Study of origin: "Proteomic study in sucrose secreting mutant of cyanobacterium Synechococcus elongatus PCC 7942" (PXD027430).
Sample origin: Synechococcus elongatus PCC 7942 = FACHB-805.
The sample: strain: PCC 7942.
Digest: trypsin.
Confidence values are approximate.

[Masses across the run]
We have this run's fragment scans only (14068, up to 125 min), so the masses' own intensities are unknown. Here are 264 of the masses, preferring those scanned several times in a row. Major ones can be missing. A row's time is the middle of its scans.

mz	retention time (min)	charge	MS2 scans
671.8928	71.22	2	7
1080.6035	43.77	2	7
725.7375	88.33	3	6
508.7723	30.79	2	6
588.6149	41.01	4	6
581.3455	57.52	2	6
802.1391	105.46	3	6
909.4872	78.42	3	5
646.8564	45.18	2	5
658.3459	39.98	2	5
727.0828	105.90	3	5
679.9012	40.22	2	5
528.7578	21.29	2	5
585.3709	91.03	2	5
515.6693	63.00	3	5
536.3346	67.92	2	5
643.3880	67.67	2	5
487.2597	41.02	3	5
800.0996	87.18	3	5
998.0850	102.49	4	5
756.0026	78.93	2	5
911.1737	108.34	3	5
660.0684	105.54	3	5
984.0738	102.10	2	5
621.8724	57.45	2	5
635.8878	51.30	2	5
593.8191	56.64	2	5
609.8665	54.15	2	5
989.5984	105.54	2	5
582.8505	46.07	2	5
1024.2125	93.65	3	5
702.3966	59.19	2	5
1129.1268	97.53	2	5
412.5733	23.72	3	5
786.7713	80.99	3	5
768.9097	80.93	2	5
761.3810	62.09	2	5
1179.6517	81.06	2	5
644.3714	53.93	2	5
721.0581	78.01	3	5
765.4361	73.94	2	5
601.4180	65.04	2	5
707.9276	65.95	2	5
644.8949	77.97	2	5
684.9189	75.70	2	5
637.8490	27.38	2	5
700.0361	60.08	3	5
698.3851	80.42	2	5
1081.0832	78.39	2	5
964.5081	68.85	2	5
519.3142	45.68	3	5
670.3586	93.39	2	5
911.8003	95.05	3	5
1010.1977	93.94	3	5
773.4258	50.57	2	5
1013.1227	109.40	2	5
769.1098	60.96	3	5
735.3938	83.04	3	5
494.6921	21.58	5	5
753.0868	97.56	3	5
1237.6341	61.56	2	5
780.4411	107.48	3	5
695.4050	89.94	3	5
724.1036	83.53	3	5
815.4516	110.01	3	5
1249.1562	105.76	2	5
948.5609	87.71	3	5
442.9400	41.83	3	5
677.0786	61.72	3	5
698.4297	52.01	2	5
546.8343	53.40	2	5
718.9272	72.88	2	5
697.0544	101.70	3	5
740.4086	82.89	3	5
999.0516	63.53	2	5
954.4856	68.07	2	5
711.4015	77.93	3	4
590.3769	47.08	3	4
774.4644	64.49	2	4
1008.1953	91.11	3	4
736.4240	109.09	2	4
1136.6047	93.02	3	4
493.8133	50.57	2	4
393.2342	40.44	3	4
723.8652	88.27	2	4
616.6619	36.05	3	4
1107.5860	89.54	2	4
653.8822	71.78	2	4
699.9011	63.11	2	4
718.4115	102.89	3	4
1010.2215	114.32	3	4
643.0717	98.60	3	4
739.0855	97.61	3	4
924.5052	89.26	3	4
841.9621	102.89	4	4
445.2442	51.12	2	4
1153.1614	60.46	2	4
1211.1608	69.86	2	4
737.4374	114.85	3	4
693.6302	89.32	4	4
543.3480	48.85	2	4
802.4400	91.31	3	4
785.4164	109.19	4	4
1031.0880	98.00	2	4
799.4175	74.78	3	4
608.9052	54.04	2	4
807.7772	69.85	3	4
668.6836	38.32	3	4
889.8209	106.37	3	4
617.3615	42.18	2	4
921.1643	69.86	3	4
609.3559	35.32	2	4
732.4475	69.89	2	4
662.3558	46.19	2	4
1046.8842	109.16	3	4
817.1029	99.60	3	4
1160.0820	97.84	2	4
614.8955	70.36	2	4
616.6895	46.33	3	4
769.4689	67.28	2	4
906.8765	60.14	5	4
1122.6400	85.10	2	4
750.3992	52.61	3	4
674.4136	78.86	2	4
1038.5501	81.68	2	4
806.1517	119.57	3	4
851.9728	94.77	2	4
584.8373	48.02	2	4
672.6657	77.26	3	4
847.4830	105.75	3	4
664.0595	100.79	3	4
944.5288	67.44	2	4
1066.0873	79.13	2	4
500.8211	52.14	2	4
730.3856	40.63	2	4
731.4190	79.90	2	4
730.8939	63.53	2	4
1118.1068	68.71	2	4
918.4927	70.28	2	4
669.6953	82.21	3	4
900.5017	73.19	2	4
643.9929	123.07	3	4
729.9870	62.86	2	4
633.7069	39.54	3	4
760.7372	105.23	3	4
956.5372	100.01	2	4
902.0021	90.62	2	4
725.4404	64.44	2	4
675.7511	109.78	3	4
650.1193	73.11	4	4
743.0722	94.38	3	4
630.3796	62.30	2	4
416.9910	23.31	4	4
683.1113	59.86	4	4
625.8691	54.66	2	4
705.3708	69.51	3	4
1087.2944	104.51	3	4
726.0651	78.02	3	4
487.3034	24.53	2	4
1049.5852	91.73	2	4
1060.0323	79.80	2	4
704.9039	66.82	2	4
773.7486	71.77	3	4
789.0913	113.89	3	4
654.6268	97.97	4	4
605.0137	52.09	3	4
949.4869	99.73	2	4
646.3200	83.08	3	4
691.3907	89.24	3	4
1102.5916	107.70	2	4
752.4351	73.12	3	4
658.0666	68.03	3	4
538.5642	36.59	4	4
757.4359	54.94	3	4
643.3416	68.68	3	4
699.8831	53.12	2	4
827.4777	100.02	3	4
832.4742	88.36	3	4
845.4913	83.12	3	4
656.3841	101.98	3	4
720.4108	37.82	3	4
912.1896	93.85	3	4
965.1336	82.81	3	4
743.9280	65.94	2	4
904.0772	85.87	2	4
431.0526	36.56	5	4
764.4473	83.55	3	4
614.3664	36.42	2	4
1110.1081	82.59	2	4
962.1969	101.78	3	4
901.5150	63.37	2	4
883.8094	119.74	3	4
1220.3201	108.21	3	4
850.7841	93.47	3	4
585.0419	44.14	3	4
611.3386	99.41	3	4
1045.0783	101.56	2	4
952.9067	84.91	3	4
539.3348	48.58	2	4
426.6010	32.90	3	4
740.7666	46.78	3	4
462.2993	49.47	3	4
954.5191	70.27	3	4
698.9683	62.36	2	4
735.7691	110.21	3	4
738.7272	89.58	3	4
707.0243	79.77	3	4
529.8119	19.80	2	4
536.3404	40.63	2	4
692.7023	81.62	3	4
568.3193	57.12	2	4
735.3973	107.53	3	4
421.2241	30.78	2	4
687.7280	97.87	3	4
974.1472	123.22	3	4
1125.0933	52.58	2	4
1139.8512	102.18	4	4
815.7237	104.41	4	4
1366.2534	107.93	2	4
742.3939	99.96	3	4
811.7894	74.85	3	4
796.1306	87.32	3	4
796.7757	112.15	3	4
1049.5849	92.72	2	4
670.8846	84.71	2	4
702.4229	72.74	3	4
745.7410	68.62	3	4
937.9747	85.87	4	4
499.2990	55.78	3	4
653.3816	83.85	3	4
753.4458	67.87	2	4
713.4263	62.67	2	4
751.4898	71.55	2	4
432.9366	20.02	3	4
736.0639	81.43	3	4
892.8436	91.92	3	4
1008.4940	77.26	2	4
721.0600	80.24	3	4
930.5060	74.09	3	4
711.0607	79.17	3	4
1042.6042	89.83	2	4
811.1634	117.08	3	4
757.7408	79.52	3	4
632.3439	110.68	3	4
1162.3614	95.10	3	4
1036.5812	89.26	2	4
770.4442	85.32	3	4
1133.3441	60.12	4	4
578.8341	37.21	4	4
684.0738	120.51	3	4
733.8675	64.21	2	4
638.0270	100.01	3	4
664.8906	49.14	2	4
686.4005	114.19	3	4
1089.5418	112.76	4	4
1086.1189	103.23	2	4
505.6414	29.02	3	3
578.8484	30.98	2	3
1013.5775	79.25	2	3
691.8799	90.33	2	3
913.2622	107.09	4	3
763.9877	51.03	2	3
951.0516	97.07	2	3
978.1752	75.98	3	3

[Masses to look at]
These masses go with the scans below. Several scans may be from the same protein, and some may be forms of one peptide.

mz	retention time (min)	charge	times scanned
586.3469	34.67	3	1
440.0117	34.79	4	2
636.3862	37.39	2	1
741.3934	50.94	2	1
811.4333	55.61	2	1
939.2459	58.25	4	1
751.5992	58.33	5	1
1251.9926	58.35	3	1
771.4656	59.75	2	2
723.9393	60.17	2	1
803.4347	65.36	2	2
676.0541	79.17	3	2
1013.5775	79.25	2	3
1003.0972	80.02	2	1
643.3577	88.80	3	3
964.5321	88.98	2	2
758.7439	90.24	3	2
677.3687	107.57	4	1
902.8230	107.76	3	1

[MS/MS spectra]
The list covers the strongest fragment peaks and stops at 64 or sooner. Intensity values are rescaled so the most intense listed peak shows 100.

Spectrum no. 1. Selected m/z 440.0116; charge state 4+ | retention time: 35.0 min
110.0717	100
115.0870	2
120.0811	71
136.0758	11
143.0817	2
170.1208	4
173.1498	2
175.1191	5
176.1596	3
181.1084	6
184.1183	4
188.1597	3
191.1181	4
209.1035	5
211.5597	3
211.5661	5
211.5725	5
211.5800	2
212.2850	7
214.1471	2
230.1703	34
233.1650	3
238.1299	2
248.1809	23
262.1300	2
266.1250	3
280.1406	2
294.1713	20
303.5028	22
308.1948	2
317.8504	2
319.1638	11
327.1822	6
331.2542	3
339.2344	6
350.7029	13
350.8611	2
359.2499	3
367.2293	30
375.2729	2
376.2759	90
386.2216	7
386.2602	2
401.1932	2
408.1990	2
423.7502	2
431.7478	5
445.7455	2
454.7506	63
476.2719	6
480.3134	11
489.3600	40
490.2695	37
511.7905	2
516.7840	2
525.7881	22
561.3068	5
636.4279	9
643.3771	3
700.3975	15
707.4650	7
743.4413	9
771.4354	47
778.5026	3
Putative peptide: (tmt)-HIYGAHAAAFLK(tmt) (prob. 0.99)
Identified fragments: {"110.07": "imm. H", "115.09": "int(AA-CO)", "120.08": "imm. F", "136.08": "imm. Y", "143.08": "int(AA)", "181.11": "int(AH-CO)", "184.12": "b1 2+", "209.10": "int(AH)", "230.17": "whole tag", "266.13": "int(GAH)", "280.14": "int(AHA)", "303.50": "b6 3+", "327.18": "b7 3+", "339.23": "a1", "350.70": "b4 2+", "350.86": "b8 3+", "359.25": "y1-NH3", "367.23": "b1", "376.28": "y1", "386.22": "b5 2+", "445.75": "b6-H2O 2+", "454.75": "b6 2+", "480.31": "b2", "489.36": "y2", "490.27": "b7 2+", "516.78": "b8-H2O 2+", "525.79": "b8 2+", "561.31": "b9 2+", "636.43": "y3", "643.38": "b3", "700.40": "b4", "707.47": "y4", "743.44": "a5", "771.44": "b5", "778.50": "y5"}

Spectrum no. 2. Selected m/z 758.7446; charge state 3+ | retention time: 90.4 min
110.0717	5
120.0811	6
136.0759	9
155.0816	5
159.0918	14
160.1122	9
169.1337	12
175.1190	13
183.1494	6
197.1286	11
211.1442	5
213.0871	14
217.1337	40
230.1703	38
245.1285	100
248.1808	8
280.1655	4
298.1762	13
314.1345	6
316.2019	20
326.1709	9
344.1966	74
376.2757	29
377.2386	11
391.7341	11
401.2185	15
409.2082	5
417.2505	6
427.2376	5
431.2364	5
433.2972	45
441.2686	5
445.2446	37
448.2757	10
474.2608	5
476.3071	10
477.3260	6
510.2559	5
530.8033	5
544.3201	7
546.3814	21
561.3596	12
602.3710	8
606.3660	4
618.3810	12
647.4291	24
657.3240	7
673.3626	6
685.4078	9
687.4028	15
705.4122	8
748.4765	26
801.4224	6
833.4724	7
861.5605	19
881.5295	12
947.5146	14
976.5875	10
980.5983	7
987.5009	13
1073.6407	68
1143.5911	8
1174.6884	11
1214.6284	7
Putative peptide: (tmt)-FALGSQNLAGVWQELQQR (prob. 0.99)
Identified fragments: {"120.08": "imm. F", "159.09": "imm. W", "175.12": "y1", "230.17": "whole tag", "377.24": "b1", "401.22": "y6 2+", "431.24": "y3", "448.28": "b2", "544.32": "y4", "561.36": "b3", "618.38": "b4", "673.36": "y5", "687.40": "b5-H2O", "705.41": "b5", "801.42": "y6", "833.47": "b6", "947.51": "b7", "987.50": "y7", "1143.59": "y9", "1214.63": "y10"}
Likely co-fragmented peptide: (tmt)-ITPGSPVVIELADFETK(tmt)/3 at m/z 758.77, with y1 376.28, y2 477.33, y3 606.37, b5 685.41, b7 881.53, b8 980.60

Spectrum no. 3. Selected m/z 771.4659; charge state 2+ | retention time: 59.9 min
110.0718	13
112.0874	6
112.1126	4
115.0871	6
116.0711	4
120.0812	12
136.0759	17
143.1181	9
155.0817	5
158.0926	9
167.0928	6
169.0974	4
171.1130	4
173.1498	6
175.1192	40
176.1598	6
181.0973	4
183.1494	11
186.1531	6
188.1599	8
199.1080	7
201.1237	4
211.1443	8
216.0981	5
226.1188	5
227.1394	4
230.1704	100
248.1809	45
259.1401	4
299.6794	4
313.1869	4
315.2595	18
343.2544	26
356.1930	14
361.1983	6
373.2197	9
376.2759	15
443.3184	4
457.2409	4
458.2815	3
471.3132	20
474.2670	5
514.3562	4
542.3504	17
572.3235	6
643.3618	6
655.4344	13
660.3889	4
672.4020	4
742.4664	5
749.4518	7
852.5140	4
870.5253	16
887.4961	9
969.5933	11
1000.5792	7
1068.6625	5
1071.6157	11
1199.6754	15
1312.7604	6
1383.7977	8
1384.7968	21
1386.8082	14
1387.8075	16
Putative peptide: (tmt)-LQALSQVVTPTR (prob. 0.99)
Identified fragments: {"112.09": "imm. R-NH3", "158.09": "y1-NH3", "175.12": "y1", "230.17": "whole tag", "259.14": "y2-NH3", "313.19": "int(QAL)", "315.26": "a1", "343.25": "b1", "356.19": "y3-NH3", "373.22": "y3", "443.32": "a2", "457.24": "y4-NH3", "471.31": "b2", "474.27": "y4", "514.36": "a3", "542.35": "b3", "655.43": "b4", "672.40": "y6", "742.47": "b5", "852.51": "b6-H2O", "870.53": "b6", "887.50": "y8", "969.59": "b7", "1000.58": "y9", "1068.66": "b8", "1071.62": "y10", "1199.68": "y11"}

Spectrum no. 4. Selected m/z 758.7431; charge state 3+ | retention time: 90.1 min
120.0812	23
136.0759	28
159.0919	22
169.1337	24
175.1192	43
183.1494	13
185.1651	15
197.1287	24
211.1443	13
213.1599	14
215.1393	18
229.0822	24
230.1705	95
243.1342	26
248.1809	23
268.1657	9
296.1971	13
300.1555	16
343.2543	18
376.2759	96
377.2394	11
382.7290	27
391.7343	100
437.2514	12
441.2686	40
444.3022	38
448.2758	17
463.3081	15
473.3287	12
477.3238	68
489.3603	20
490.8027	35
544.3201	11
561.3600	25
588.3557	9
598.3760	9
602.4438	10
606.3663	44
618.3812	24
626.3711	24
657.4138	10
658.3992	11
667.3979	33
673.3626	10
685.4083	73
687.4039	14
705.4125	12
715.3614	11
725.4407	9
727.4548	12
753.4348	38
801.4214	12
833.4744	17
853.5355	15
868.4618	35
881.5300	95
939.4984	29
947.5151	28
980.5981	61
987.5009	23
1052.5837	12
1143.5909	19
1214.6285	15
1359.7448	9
Same precursor as scan 2 and at about the same time. The peaks in common include scan 2's b7, y1, y4, y5, y6, y7, y9 and y10.
Putative peptide: (tmt)-FALGSQNLAGVWQELQQR (prob. 0.99)
Identified fragments: {"120.08": "imm. F", "159.09": "imm. W", "175.12": "y1", "230.17": "whole tag", "377.24": "b1", "448.28": "b2", "544.32": "y4", "561.36": "b3", "618.38": "b4", "673.36": "y5", "687.40": "b5-H2O", "705.41": "b5", "801.42": "y6", "833.47": "b6", "947.52": "b7", "987.50": "y7", "1143.59": "y9", "1214.63": "y10"}
Likely co-fragmented peptide: (tmt)-ITPGSPVVIELADFETK(tmt)/3 at m/z 758.77, with y1 376.28, b2 444.30, y2 477.32, b4 598.38, y3 606.37, b5 685.41, y4 753.43, y5 868.46, b7 881.53, y6 939.50, b8 980.60, y7 1052.58

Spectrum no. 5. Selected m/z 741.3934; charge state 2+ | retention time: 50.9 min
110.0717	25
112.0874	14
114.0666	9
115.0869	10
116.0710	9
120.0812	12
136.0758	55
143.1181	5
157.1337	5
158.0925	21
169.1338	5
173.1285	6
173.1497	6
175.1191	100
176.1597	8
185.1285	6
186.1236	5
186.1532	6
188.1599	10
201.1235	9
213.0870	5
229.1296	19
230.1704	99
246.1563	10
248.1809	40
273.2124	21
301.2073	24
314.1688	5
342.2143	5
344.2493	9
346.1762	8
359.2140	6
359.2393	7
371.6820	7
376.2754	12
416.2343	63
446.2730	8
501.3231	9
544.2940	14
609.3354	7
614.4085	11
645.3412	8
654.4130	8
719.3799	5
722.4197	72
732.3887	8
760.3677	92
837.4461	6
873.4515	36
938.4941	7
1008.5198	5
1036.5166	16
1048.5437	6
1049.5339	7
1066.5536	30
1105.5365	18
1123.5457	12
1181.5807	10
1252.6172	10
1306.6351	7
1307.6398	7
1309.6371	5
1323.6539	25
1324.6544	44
Putative peptide: (tmt)-ADQTDLYSLAR (prob. 0.99)
Identified fragments: {"112.09": "imm. R-NH3", "136.08": "imm. Y", "157.13": "int(LA-CO)", "158.09": "y1-NH3", "173.13": "int(SL-CO)", "175.12": "y1", "185.13": "int(LA)", "201.12": "int(SL)", "229.13": "y2-NH3", "230.17": "whole tag", "246.16": "y2", "273.21": "a1", "301.21": "b1", "342.21": "y3-NH3", "359.24": "y3", "416.23": "b2", "446.27": "y4", "544.29": "b3", "609.34": "y5", "645.34": "b4", "722.42": "y6", "732.39": "precursor-H2O 2+", "760.37": "b5", "837.45": "y7", "873.45": "b6", "938.49": "y8", "1008.52": "a7", "1036.52": "b7", "1048.54": "y9-H2O", "1049.53": "y9-NH3", "1066.55": "y9", "1105.54": "b8-H2O", "1123.55": "b8", "1181.58": "y10"}

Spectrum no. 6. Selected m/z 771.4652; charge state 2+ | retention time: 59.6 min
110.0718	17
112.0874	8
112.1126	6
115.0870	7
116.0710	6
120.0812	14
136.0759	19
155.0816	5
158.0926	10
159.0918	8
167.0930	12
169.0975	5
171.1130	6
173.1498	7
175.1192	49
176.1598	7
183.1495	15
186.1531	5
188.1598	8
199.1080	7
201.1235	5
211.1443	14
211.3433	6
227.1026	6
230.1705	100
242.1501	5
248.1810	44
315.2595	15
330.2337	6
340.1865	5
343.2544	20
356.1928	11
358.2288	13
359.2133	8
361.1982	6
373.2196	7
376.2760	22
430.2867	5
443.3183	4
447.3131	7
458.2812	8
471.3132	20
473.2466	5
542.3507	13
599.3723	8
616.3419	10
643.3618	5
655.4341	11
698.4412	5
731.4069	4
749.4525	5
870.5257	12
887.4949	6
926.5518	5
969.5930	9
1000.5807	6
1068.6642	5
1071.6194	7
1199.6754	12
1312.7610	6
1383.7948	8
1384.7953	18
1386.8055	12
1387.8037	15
The same precursor as scan 3 and at about the same time. Shared peaks include that scan's b7, b8, y1, y3, y8, y9, y10 and y11.
Putative peptide: (tmt)-LQALSQVVTPTR (prob. 0.99)
Identified fragments: {"112.09": "imm. R-NH3", "158.09": "y1-NH3", "175.12": "y1", "230.17": "whole tag", "315.26": "a1", "343.25": "b1", "356.19": "y3-NH3", "373.22": "y3", "443.32": "a2", "471.31": "b2", "542.35": "b3", "655.43": "b4", "870.53": "b6", "887.49": "y8", "969.59": "b7", "1000.58": "y9", "1068.66": "b8", "1071.62": "y10", "1199.68": "y11"}

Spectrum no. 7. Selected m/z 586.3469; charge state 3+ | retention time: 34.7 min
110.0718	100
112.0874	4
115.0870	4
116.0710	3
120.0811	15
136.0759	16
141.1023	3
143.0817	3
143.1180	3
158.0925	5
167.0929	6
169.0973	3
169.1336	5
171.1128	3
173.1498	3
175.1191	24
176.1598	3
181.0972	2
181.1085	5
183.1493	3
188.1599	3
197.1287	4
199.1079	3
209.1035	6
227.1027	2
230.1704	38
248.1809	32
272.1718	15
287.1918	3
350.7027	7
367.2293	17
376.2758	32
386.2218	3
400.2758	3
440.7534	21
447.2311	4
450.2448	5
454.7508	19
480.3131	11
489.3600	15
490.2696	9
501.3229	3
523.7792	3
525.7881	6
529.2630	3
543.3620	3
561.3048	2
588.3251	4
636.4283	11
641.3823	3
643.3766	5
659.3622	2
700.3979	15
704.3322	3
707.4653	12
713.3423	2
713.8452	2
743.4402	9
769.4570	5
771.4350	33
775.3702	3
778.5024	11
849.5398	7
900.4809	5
The same neutral mass as scan 1, in a different charge state and at about the same time. Shared peaks include scan 1's b7 2+, b8 2+, b9 2+, y1, y2, y3, y4 and y5.
Putative peptide: (tmt)-HIYGAHAAAFLK(tmt) (prob. 0.99)
Identified fragments: {"110.07": "imm. H", "115.09": "int(AA-CO)", "120.08": "imm. F", "136.08": "imm. Y", "143.08": "int(AA)", "181.11": "int(AH-CO)", "209.10": "int(AH)", "230.17": "whole tag", "350.70": "b4 2+", "367.23": "b1", "376.28": "y1", "386.22": "b5 2+", "454.75": "b6 2+", "480.31": "b2", "489.36": "y2", "490.27": "b7 2+", "525.79": "b8 2+", "561.30": "b9 2+", "636.43": "y3", "643.38": "b3", "700.40": "b4", "707.47": "y4", "743.44": "a5", "771.44": "b5", "778.50": "y5", "849.54": "y6"}

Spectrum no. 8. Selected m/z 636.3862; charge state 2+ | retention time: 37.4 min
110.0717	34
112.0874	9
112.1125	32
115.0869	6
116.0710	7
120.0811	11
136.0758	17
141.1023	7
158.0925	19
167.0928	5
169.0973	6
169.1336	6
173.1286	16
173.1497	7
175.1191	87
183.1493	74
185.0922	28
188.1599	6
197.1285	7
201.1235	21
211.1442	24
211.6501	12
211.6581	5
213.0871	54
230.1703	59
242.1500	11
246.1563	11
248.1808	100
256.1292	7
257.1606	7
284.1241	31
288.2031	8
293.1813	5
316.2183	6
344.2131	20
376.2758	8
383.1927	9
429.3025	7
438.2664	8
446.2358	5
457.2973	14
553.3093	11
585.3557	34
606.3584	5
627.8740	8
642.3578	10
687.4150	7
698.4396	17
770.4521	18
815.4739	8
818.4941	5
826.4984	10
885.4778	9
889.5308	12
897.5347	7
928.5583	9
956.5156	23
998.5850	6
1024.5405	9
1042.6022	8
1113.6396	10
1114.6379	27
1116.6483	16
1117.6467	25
Putative peptide: (tmt)-NLQIQATVR (prob. 0.99)
Identified fragments: {"112.09": "imm. R-NH3", "158.09": "y1-NH3", "175.12": "y1", "230.17": "whole tag", "257.16": "y2-NH3", "316.22": "a1", "344.21": "b1", "429.30": "a2", "457.30": "b2", "585.36": "b3", "627.87": "precursor-NH3 2+", "687.42": "y6", "698.44": "b4", "815.47": "y7", "826.50": "b5", "897.53": "b6", "928.56": "y8", "998.59": "b7"}

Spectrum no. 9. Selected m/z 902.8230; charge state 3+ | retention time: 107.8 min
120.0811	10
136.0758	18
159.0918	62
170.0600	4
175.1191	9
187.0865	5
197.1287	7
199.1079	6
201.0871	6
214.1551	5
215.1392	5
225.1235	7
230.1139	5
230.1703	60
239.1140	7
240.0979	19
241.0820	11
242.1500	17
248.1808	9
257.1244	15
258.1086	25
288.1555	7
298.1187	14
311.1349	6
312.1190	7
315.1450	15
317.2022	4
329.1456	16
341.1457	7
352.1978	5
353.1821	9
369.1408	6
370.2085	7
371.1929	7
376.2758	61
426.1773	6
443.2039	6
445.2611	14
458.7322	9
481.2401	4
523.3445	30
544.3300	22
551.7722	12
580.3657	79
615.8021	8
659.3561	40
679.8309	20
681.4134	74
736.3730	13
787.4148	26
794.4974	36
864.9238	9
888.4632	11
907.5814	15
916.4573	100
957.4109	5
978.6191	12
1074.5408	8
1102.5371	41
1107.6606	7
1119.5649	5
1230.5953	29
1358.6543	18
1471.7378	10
Putative peptide: (tmt)-SQVDQEWQQLQEALLTGFK(tmt) (prob. 0.99)
Identified fragments: {"120.08": "imm. F", "159.09": "imm. W", "197.13": "int(LT-H2O)", "201.09": "int(EA)", "214.16": "int(QL-CO)", "215.14": "int(LT)", "230.11": "int(QE-CO)", "230.17": "whole tag", "240.10": "int(QE-H2O)", "242.15": "int(QL)", "257.12": "int(QQ)", "258.11": "int(QE)", "311.13": "int(QEA-H2O)", "315.15": "int(WQ)", "317.20": "b1", "329.15": "int(QEA)", "353.18": "int(LQE-H2O)", "370.21": "int(QQL)", "371.19": "int(LQE)", "376.28": "y1", "443.20": "int(WQQ)", "445.26": "b2", "523.34": "y2", "544.33": "b3", "580.37": "y3", "659.36": "b4", "681.41": "y4", "787.41": "b5", "794.50": "y5", "888.46": "a6", "907.58": "y6", "916.46": "b6", "978.62": "y7", "1074.54": "a7", "1102.54": "b7", "1107.66": "y8", "1230.60": "b8", "1358.65": "b9", "1471.74": "b10"}

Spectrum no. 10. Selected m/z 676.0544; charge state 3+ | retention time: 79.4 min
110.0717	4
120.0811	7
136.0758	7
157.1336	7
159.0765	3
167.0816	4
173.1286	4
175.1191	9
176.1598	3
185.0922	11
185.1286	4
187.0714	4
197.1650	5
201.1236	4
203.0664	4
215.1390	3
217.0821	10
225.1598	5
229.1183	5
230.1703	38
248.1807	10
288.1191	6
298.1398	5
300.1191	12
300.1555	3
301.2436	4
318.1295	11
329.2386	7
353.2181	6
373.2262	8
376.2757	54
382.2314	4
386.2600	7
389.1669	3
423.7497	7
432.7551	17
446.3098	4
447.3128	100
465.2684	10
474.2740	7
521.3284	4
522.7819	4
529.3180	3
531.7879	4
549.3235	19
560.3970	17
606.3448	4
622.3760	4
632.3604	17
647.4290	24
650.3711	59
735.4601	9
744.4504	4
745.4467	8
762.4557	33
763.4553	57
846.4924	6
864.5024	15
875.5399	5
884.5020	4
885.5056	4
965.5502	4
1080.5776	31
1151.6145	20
Putative peptide: (tmt)-VGYTITTDAIDSLAK(tmt) (prob. 0.99)
Identified fragments: {"136.08": "imm. Y", "157.13": "int(AI-CO)", "159.08": "int(DA-CO)", "173.13": "int(SL-CO)", "185.13": "int(AI)", "187.07": "int(DA)", "201.12": "int(SL)", "203.07": "int(DS)", "215.14": "int(TI)", "217.08": "int(TD)", "229.12": "int(ID)", "230.17": "whole tag", "288.12": "int(TDA)", "300.12": "int(TTD-H2O)", "300.16": "int(DAI)", "301.24": "a1", "318.13": "int(TTD)", "329.24": "b1", "376.28": "y1", "386.26": "b2", "389.17": "int(TTDA)", "447.31": "y2", "521.33": "a3", "549.32": "b3", "560.40": "y3", "622.38": "a4", "647.43": "y4", "650.37": "b4", "735.46": "a5", "744.45": "y5-H2O", "745.45": "b5-H2O", "762.46": "y5", "763.46": "b5", "846.49": "b6-H2O", "864.50": "b6", "875.54": "y6", "965.55": "b7", "1080.58": "b8", "1151.61": "b9"}

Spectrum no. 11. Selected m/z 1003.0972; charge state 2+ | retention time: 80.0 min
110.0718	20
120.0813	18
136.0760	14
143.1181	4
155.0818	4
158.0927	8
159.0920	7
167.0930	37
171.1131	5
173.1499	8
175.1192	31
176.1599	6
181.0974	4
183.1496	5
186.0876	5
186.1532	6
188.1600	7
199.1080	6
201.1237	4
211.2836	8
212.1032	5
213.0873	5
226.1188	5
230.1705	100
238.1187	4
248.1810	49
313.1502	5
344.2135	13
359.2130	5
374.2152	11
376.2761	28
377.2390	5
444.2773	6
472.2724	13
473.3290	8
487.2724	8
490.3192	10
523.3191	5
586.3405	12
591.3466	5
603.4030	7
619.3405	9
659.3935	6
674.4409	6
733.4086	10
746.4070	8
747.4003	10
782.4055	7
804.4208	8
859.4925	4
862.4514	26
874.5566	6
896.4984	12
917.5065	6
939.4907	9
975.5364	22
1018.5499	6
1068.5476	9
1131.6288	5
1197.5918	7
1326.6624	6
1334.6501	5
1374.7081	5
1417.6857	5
Putative peptide: (tmt)-NQFQGLTLSLALNK(tmt) (prob. 0.99)
Identified fragments: {"120.08": "imm. F", "230.17": "whole tag", "344.21": "b1", "376.28": "y1", "444.28": "a2", "472.27": "b2", "490.32": "y2", "591.35": "a3", "603.40": "y3", "619.34": "b3", "674.44": "y4", "747.40": "b4", "804.42": "b5", "874.56": "y6", "917.51": "b6", "1018.55": "b7", "1131.63": "b8"}
Likely co-fragmented peptide: (tmt)-EQVFELPTGGAAVM(ox)HEGDNLLYFAR/3 at m/z 1003.84, with y1 175.12, b2 487.27, b3 586.34, b4 733.41, b5 862.45, y7 896.50, b6 975.54, y9 1068.55, y10 1197.59, y11 1334.65

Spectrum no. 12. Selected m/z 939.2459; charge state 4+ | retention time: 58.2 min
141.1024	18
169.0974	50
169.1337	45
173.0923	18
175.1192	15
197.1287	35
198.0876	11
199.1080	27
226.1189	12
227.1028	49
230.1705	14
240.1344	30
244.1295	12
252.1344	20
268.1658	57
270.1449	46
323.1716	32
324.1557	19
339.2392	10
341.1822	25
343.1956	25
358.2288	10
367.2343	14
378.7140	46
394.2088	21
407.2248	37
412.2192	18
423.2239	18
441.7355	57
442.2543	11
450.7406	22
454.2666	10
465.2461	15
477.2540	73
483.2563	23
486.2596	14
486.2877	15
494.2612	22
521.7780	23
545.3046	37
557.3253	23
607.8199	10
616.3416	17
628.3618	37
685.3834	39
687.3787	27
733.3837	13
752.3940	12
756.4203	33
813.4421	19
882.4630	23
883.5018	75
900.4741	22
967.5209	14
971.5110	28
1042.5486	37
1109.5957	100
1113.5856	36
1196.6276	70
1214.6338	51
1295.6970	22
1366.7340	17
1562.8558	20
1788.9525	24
Putative peptide: (tmt)-QQAAGAGSAAATPATPAATAAPEPVAVSPEPVAAPTATR (prob. 0.99)
Identified fragments: {"141.10": "int(PA-CO)", "169.10": "int(PA)", "169.13": "int(PV-CO)", "173.09": "int(AT)", "175.12": "y1", "197.13": "int(PV)", "199.11": "int(TP)", "226.12": "int(AAT-H2O)", "227.10": "int(PE)", "230.17": "whole tag", "240.13": "int(PAA)", "244.13": "int(AAT)", "252.13": "int(ATP-H2O)", "268.17": "int(PVA)", "270.14": "int(ATP)", "324.16": "int(PEP)", "341.18": "int(AATP)", "358.23": "b1", "367.23": "int(PVAV)", "412.22": "int(PAATA)", "423.22": "int(PEPV)", "442.25": "y9 2+", "454.27": "int(PVAVS)", "483.26": "int(PAATAA)", "486.29": "b2", "494.26": "int(PEPVA)", "545.30": "y5", "557.33": "b3", "616.34": "y6", "628.36": "b4", "685.38": "b5", "687.38": "y7", "756.42": "b6", "813.44": "b7", "882.46": "b8-H2O", "883.50": "y9", "900.47": "b8", "971.51": "b9", "1042.55": "b10", "1109.60": "y11", "1113.59": "b11", "1196.63": "y12", "1214.63": "b12", "1295.70": "y13", "1366.73": "y14", "1562.86": "y16", "1788.95": "y18"}

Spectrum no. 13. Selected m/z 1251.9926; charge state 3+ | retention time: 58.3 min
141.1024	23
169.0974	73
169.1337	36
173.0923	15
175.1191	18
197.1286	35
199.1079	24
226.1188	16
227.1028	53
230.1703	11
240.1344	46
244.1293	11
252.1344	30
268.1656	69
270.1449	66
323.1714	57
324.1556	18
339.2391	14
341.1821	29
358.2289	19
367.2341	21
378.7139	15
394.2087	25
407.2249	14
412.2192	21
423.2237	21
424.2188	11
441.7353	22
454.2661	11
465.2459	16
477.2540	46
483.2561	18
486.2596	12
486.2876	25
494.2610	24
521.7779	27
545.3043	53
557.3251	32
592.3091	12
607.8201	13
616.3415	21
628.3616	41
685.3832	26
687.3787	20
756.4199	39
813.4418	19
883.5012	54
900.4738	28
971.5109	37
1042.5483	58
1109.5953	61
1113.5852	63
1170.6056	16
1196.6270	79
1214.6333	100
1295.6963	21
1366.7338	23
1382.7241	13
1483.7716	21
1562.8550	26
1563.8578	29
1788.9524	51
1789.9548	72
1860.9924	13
Same neutral mass as scan 12, in a different charge state and at about the same time. Shared peaks include that scan's y7, y9, y11, y12, y13, y14, y16 and y18.
Putative peptide: (tmt)-QQAAGAGSAAATPATPAATAAPEPVAVSPEPVAAPTATR (prob. 0.99)
Identified fragments: {"141.10": "int(PA-CO)", "169.10": "int(PA)", "169.13": "int(PV-CO)", "173.09": "int(AT)", "175.12": "y1", "197.13": "int(PV)", "199.11": "int(TP)", "226.12": "int(AAT-H2O)", "227.10": "int(PE)", "230.17": "whole tag", "240.13": "int(PAA)", "244.13": "int(AAT)", "252.13": "int(ATP-H2O)", "268.17": "int(PVA)", "270.14": "int(ATP)", "324.16": "int(PEP)", "341.18": "int(AATP)", "358.23": "b1", "367.23": "int(PVAV)", "412.22": "int(PAATA)", "423.22": "int(PEPV)", "454.27": "int(PVAVS)", "483.26": "int(PAATAA)", "486.29": "b2", "494.26": "int(PEPVA)", "545.30": "y5", "557.33": "b3", "616.34": "y6", "628.36": "b4", "685.38": "b5", "687.38": "y7", "756.42": "b6", "813.44": "b7", "883.50": "y9", "900.47": "b8", "971.51": "b9", "1042.55": "b10", "1109.60": "y11", "1113.59": "b11", "1196.63": "y12", "1214.63": "b12", "1295.70": "y13", "1366.73": "y14", "1382.72": "b14", "1483.77": "b15", "1562.86": "y16", "1563.86": "y16 isotope", "1788.95": "y18", "1789.95": "y18 isotope"}

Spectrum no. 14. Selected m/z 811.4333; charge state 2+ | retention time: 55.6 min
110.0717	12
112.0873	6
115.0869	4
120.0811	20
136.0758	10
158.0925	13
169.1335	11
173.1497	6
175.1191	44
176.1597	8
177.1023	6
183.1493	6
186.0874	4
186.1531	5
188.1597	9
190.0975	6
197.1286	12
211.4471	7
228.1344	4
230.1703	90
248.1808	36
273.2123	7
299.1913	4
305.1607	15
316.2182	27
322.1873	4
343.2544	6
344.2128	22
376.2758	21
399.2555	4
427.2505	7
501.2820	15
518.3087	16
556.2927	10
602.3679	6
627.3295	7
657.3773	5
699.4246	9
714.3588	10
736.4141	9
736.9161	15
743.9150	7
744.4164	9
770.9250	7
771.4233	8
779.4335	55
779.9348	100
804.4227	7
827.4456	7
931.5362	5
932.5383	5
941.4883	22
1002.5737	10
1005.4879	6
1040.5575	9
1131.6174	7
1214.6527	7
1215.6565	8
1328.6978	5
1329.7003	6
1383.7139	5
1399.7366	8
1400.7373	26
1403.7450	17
Putative peptide: (tmt)-NM(ox)EASLNVPVFR (prob. 0.99)
Identified fragments: {"112.09": "imm. R-NH3", "120.08": "imm. F", "158.09": "y1-NH3", "175.12": "y1", "230.17": "whole tag", "305.16": "y2-NH3", "316.22": "a1", "322.19": "y2", "344.21": "b1", "427.25": "b2-CH4SO", "501.28": "y4-NH3", "518.31": "y4", "556.29": "b3-CH4SO", "627.33": "b4-CH4SO", "714.36": "b5-CH4SO", "779.43": "precursor-CH4SO 2+", "779.93": "precursor-CH4SO 2+ isotope", "827.45": "b6-CH4SO", "931.54": "y8", "932.54": "y8 isotope", "941.49": "b7-CH4SO", "1002.57": "y9", "1005.49": "b7", "1040.56": "b8-CH4SO", "1131.62": "y10", "1214.65": "y11-CH4SO", "1215.66": "y11-CH4SO isotope"}

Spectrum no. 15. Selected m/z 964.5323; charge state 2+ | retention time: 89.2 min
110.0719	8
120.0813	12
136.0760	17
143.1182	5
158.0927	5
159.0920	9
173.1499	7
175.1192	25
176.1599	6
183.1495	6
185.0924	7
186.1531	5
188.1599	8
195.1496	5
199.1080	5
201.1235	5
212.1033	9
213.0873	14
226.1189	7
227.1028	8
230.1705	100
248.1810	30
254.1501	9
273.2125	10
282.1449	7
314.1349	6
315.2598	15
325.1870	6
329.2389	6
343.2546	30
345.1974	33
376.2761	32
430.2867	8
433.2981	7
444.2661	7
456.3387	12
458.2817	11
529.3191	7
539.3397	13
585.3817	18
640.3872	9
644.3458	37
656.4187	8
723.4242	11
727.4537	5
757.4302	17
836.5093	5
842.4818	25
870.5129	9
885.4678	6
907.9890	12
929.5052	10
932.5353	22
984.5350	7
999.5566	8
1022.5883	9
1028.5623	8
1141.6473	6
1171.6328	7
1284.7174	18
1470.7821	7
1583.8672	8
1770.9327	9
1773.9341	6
Putative peptide: (tmt)-DLADLIENRPESLTL (prob. 0.90)
Identified fragments: {"230.17": "whole tag", "314.13": "int(PES)", "345.20": "b1", "430.29": "a2", "458.28": "b2", "529.32": "b3", "644.35": "b4", "757.43": "b5", "870.51": "b6", "929.51": "y8", "999.56": "b7", "1171.63": "y10", "1284.72": "y11", "1470.78": "y13", "1583.87": "y14"}
Likely co-fragmented peptide: (tmt)-LIEAADWLM(ox)TYK(tmt)/2 at m/z 964.53, with y1 376.28, b2 456.34, y2 539.34, b3 585.38, y3 640.39, b4 656.42, b5 727.45, b6 842.48, b7 1028.56, b8 1141.65

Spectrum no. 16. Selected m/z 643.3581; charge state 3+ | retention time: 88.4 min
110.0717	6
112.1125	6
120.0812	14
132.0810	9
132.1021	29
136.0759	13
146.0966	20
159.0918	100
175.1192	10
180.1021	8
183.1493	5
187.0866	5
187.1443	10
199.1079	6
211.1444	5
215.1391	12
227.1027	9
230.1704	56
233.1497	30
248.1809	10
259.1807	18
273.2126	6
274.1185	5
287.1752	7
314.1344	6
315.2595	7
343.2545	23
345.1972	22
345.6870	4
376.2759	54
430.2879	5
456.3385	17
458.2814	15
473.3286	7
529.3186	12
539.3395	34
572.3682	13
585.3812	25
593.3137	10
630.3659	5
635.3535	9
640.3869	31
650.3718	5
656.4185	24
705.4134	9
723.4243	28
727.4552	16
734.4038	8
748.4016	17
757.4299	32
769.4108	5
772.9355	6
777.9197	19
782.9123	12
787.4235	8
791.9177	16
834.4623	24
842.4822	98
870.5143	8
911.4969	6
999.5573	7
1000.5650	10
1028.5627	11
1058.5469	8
Same neutral mass as scan 15, at another charge. Recurring here: scan 15's b1, b2, b3, b5, b6 and b7.
Putative peptide: (tmt)-DLADLIENRPESLTL (prob. 0.99)
Identified fragments: {"132.10": "y1", "215.14": "y2-H2O", "230.17": "whole tag", "233.15": "y2", "314.13": "int(PES)", "345.20": "b1", "430.29": "a2", "458.28": "b2", "529.32": "b3", "635.35": "b9 2+", "748.40": "b11 2+", "757.43": "b5", "782.91": "b12-H2O 2+", "791.92": "b12 2+", "870.51": "b6", "911.50": "y8-H2O", "999.56": "b7", "1058.55": "y9"}
Likely co-fragmented peptide: (tmt)-LIEAADWLM(ox)TYK(tmt)/3 at m/z 643.36, with y1 376.28, b2 456.34, y2 539.34, b3 585.38, y3 640.39, b4 656.42, b5 727.46, y4 787.42, b6 842.48, b7 1028.56

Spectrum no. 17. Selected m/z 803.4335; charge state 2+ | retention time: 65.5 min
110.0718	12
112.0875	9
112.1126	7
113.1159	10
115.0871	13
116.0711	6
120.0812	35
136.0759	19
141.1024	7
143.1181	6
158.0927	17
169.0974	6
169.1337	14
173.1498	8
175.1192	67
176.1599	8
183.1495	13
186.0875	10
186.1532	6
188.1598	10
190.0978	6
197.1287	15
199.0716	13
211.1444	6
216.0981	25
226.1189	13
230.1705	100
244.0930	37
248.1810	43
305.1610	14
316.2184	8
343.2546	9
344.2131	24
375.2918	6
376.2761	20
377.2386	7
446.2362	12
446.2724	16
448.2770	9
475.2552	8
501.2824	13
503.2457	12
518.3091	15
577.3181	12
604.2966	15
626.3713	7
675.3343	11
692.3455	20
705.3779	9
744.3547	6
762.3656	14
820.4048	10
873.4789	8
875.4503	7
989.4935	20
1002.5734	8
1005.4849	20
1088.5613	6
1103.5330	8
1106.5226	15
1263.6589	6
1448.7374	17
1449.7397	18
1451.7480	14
Compared with scan 14, the neutral mass is about 16.00 Da lighter. Shared peaks include that scan's b1, y1, y4 and y9. Shifted by that mass: scan 14's b7 to 989.49.
Putative peptide: (tmt)-NMEASLNVPVFR (prob. 0.99)
Identified fragments: {"112.09": "imm. R-NH3", "120.08": "imm. F", "158.09": "y1-NH3", "175.12": "y1", "230.17": "whole tag", "305.16": "y2-NH3", "316.22": "a1", "344.21": "b1", "475.26": "b2", "501.28": "y4-NH3", "518.31": "y4", "604.30": "b3", "675.33": "b4", "744.35": "b5-H2O", "762.37": "b5", "875.45": "b6", "989.49": "b7", "1002.57": "y9", "1088.56": "b8"}

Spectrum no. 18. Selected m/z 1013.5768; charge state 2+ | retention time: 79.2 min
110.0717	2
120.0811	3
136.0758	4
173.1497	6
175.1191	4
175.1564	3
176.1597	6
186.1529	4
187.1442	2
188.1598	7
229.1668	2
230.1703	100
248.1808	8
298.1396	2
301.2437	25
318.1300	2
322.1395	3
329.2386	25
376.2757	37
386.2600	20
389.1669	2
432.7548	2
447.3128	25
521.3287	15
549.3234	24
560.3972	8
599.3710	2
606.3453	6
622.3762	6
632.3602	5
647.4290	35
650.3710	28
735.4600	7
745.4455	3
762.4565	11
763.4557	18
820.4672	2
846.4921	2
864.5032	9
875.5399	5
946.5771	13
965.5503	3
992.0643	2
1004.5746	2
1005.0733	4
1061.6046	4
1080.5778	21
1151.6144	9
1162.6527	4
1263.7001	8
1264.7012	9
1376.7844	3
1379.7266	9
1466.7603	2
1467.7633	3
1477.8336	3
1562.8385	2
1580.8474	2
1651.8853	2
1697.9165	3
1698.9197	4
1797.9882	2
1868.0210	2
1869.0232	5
The same neutral mass as scan 10, at another charge and at about the same time. Shared peaks include that scan's b8, b9, y1, y2, y3, y4, y5 and y6.
Putative peptide: (tmt)-VGYTITTDAIDSLAK(tmt) (prob. 0.99)
Identified fragments: {"136.08": "imm. Y", "230.17": "whole tag", "301.24": "a1", "318.13": "int(TTD)", "322.14": "int(GYT)", "329.24": "b1", "376.28": "y1", "386.26": "b2", "389.17": "int(TTDA)", "447.31": "y2", "521.33": "a3", "549.32": "b3", "560.40": "y3", "622.38": "a4", "647.43": "y4", "650.37": "b4", "735.46": "a5", "745.45": "b5-H2O", "762.46": "y5", "763.46": "b5", "846.49": "b6-H2O", "864.50": "b6", "875.54": "y6", "946.58": "y7", "965.55": "b7", "1004.57": "precursor-H2O 2+", "1005.07": "precursor-NH3 2+", "1061.60": "y8", "1080.58": "b8", "1151.61": "b9", "1162.65": "y9", "1263.70": "y10", "1264.70": "b10", "1376.78": "y11", "1379.73": "b11", "1466.76": "b12", "1467.76": "b12 isotope", "1477.83": "y12", "1697.92": "y14", "1698.92": "y14 isotope"}

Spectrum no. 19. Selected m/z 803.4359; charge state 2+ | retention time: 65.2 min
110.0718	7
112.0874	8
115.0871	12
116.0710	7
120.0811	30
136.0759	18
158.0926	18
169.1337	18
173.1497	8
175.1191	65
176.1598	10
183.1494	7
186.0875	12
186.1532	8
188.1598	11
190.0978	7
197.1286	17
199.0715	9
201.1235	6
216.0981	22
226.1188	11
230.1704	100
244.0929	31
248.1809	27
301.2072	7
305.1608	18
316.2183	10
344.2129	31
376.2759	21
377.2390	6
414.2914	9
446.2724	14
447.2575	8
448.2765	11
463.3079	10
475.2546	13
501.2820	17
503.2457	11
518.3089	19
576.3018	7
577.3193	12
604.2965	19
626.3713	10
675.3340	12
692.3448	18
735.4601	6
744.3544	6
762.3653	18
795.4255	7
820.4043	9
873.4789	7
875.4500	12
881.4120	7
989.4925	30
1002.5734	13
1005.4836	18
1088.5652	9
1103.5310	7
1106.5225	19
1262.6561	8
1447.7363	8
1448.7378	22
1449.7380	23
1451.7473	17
The same precursor as scan 17 and at about the same time. Recurring here: that scan's b4, b5, b6, b7, b8, y1, y4 and y9.
Putative peptide: (tmt)-NMEASLNVPVFR (prob. 0.99)
Identified fragments: {"112.09": "imm. R-NH3", "120.08": "imm. F", "158.09": "y1-NH3", "175.12": "y1", "230.17": "whole tag", "305.16": "y2-NH3", "316.22": "a1", "344.21": "b1", "447.26": "a2", "475.25": "b2", "501.28": "y4-NH3", "518.31": "y4", "576.30": "a3", "604.30": "b3", "675.33": "b4", "744.35": "b5-H2O", "762.37": "b5", "875.45": "b6", "989.49": "b7", "1002.57": "y9", "1088.57": "b8", "1262.66": "y11"}
Likely co-fragmented peptide: (tmt)-FAEDQQGLALPQSYANAAER/3 at m/z 803.41, with b2 448.28, b3 577.32, b4 692.34, b5 820.40, y8 881.41, b7 1005.48, y10 1106.52

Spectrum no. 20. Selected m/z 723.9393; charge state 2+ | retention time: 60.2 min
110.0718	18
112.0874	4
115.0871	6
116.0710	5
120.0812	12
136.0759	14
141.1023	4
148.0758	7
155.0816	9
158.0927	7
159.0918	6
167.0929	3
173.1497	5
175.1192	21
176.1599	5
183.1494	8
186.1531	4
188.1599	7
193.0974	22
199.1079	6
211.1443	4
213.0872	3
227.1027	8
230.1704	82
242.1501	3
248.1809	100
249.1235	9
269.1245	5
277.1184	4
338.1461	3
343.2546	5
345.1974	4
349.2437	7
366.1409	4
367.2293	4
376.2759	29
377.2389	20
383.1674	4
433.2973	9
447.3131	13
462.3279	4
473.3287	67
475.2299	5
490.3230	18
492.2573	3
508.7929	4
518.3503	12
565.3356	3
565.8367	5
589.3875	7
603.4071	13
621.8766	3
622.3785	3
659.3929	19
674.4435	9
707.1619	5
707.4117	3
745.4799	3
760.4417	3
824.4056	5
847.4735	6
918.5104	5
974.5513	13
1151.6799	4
Putative peptide: (tmt)-FLLAANDPK(tmt) (prob. 0.99)
Identified fragments: {"120.08": "imm. F", "230.17": "whole tag", "349.24": "a1", "376.28": "y1", "377.24": "b1", "462.33": "a2", "473.33": "y2", "490.32": "b2", "603.41": "b3", "674.44": "b4", "745.48": "b5", "974.55": "b7"}

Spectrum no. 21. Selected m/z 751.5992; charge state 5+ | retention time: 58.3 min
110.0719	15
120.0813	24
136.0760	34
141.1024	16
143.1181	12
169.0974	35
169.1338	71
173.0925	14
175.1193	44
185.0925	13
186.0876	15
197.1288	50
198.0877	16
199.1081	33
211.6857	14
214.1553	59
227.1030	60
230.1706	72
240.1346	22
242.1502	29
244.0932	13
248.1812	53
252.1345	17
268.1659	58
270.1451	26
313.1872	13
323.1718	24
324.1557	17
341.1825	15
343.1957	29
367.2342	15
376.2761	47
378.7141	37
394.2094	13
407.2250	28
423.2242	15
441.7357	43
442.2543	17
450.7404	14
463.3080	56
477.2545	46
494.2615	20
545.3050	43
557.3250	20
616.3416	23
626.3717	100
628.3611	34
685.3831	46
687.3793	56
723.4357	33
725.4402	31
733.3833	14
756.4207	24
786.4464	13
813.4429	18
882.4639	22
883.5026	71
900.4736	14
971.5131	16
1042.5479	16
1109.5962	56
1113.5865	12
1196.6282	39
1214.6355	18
Same neutral mass as scan 13, at another charge and at about the same time. The peaks in common include scan 13's b12, y1, y5, y6, y7, y9, y11 and y12.
Putative peptide: (tmt)-QQAAGAGSAAATPATPAATAAPEPVAVSPEPVAAPTATR (prob. 0.90)
Identified fragments: {"175.12": "y1", "186.09": "int(GAG)", "230.17": "whole tag", "240.13": "int(PAA)", "242.15": "int(VAA)", "252.13": "int(ATP-H2O)", "268.17": "int(PVA)", "270.15": "int(ATP)", "324.16": "int(PEP)", "341.18": "int(AATP)", "367.23": "int(PVAV)", "423.22": "int(PEPV)", "442.25": "y9 2+", "494.26": "int(PEPVA)", "545.31": "y5", "557.33": "b3", "616.34": "y6", "628.36": "b4", "685.38": "b5", "687.38": "y7", "756.42": "b6", "786.45": "y8", "813.44": "b7", "882.46": "b8-H2O", "883.50": "y9", "900.47": "b8", "971.51": "b9", "1042.55": "b10", "1109.60": "y11", "1113.59": "b11", "1196.63": "y12", "1214.64": "b12"}

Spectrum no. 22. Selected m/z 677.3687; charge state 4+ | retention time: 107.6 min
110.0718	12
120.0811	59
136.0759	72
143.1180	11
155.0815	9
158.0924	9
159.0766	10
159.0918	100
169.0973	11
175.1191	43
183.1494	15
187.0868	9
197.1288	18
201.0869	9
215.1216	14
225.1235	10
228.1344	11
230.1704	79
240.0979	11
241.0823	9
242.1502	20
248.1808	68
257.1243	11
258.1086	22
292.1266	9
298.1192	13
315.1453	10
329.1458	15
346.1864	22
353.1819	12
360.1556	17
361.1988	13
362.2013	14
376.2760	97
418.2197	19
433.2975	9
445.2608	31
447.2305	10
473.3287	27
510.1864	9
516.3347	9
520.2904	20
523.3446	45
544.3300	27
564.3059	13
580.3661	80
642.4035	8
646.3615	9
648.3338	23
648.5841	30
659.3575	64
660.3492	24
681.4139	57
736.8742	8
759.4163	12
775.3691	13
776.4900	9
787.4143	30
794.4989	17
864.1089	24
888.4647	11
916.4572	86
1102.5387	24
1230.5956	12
The same neutral mass as scan 9, at another charge and at about the same time. Shared peaks include scan 9's b6, b7, b8, y1, y2, y3, y4 and y5.
Putative peptide: (tmt)-SQVDQEWQQLQEALLTGFK(tmt) (prob. 0.99)
Identified fragments: {"120.08": "imm. F", "159.08": "int(TG)", "159.09": "imm. W", "201.09": "int(EA)", "228.13": "int(QV)", "230.17": "whole tag", "240.10": "int(QE-H2O)", "242.15": "int(QL)", "257.12": "int(QQ)", "258.11": "int(QE)", "315.15": "int(WQ)", "329.15": "int(QEA)", "376.28": "y1", "445.26": "b2", "516.33": "a3", "523.34": "y2", "544.33": "b3", "580.37": "y3", "659.36": "b4", "681.41": "y4", "759.42": "a5", "776.49": "y5-H2O", "787.41": "b5", "794.50": "y5", "888.46": "a6", "916.46": "b6", "1102.54": "b7", "1230.60": "b8"}

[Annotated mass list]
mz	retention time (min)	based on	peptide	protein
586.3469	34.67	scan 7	(tmt)-HIYGAHAAAFLK(tmt)	Dihydrolipoamide acetyltransferase component of pyruvate dehydrogenase complex (Q31PC1)
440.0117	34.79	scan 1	(tmt)-HIYGAHAAAFLK(tmt)	Dihydrolipoamide acetyltransferase component of pyruvate dehydrogenase complex (Q31PC1)
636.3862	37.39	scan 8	(tmt)-NLQIQATVR	DUF3352 domain-containing protein (Q31QM3)
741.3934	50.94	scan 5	(tmt)-ADQTDLYSLAR	Dihydrolipoamide acetyltransferase component of pyruvate dehydrogenase complex (Q31PC1)
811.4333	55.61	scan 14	(tmt)-NM(ox)EASLNVPVFR	Dihydrolipoamide acetyltransferase component of pyruvate dehydrogenase complex (Q31PC1)
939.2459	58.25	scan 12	(tmt)-QQAAGAGSAAATPATPAATAAPEPVAVSPEPVAAPTATR	Dihydrolipoamide acetyltransferase component of pyruvate dehydrogenase complex (Q31PC1)
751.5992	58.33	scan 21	(tmt)-QQAAGAGSAAATPATPAATAAPEPVAVSPEPVAAPTATR	Dihydrolipoamide acetyltransferase component of pyruvate dehydrogenase complex (Q31PC1)
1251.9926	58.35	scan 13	(tmt)-QQAAGAGSAAATPATPAATAAPEPVAVSPEPVAAPTATR	Dihydrolipoamide acetyltransferase component of pyruvate dehydrogenase complex (Q31PC1)
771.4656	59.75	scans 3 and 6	(tmt)-LQALSQVVTPTR	DUF3352 domain-containing protein (Q31QM3)
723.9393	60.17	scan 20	(tmt)-FLLAANDPK(tmt)	DUF3352 domain-containing protein (Q31QM3)
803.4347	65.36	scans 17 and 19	(tmt)-NMEASLNVPVFR	Dihydrolipoamide acetyltransferase component of pyruvate dehydrogenase complex (Q31PC1)
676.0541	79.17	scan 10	(tmt)-VGYTITTDAIDSLAK(tmt)	Dihydrolipoamide acetyltransferase component of pyruvate dehydrogenase complex (Q31PC1)
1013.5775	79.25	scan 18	(tmt)-VGYTITTDAIDSLAK(tmt)	Dihydrolipoamide acetyltransferase component of pyruvate dehydrogenase complex (Q31PC1)
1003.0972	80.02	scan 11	(tmt)-NQFQGLTLSLALNK(tmt)	DUF3352 domain-containing protein (Q31QM3)
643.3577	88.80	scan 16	(tmt)-DLADLIENRPESLTL	Dihydrolipoamide acetyltransferase component of pyruvate dehydrogenase complex (Q31PC1)
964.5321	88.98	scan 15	(tmt)-DLADLIENRPESLTL	Dihydrolipoamide acetyltransferase component of pyruvate dehydrogenase complex (Q31PC1)
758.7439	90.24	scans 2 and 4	(tmt)-FALGSQNLAGVWQELQQR	DUF3352 domain-containing protein (Q31QM3)
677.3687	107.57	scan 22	(tmt)-SQVDQEWQQLQEALLTGFK(tmt)	DUF3352 domain-containing protein (Q31QM3)
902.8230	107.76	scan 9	(tmt)-SQVDQEWQQLQEALLTGFK(tmt)	DUF3352 domain-containing protein (Q31QM3)

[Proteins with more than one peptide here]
- Scans 1, 5, 7, 10, 12, 13, 14, 15, 16, 17, 18, 19 and 21: 6 peptides of Dihydrolipoamide acetyltransferase component of pyruvate dehydrogenase complex (Synpcc7942_1068, Q31PC1). These scans cover residues 88-126, 224-250, 313-323 and 405-431 of its 431 residues.
- Scans 2, 3, 4, 6, 8, 9, 11, 20 and 22: 6 peptides of DUF3352 domain-containing protein (Synpcc7942_0614, Q31QM3). These scans cover residues 68-79, 82-100, 200-208, 272-285, 324-341 and 441-449 of its 559 residues.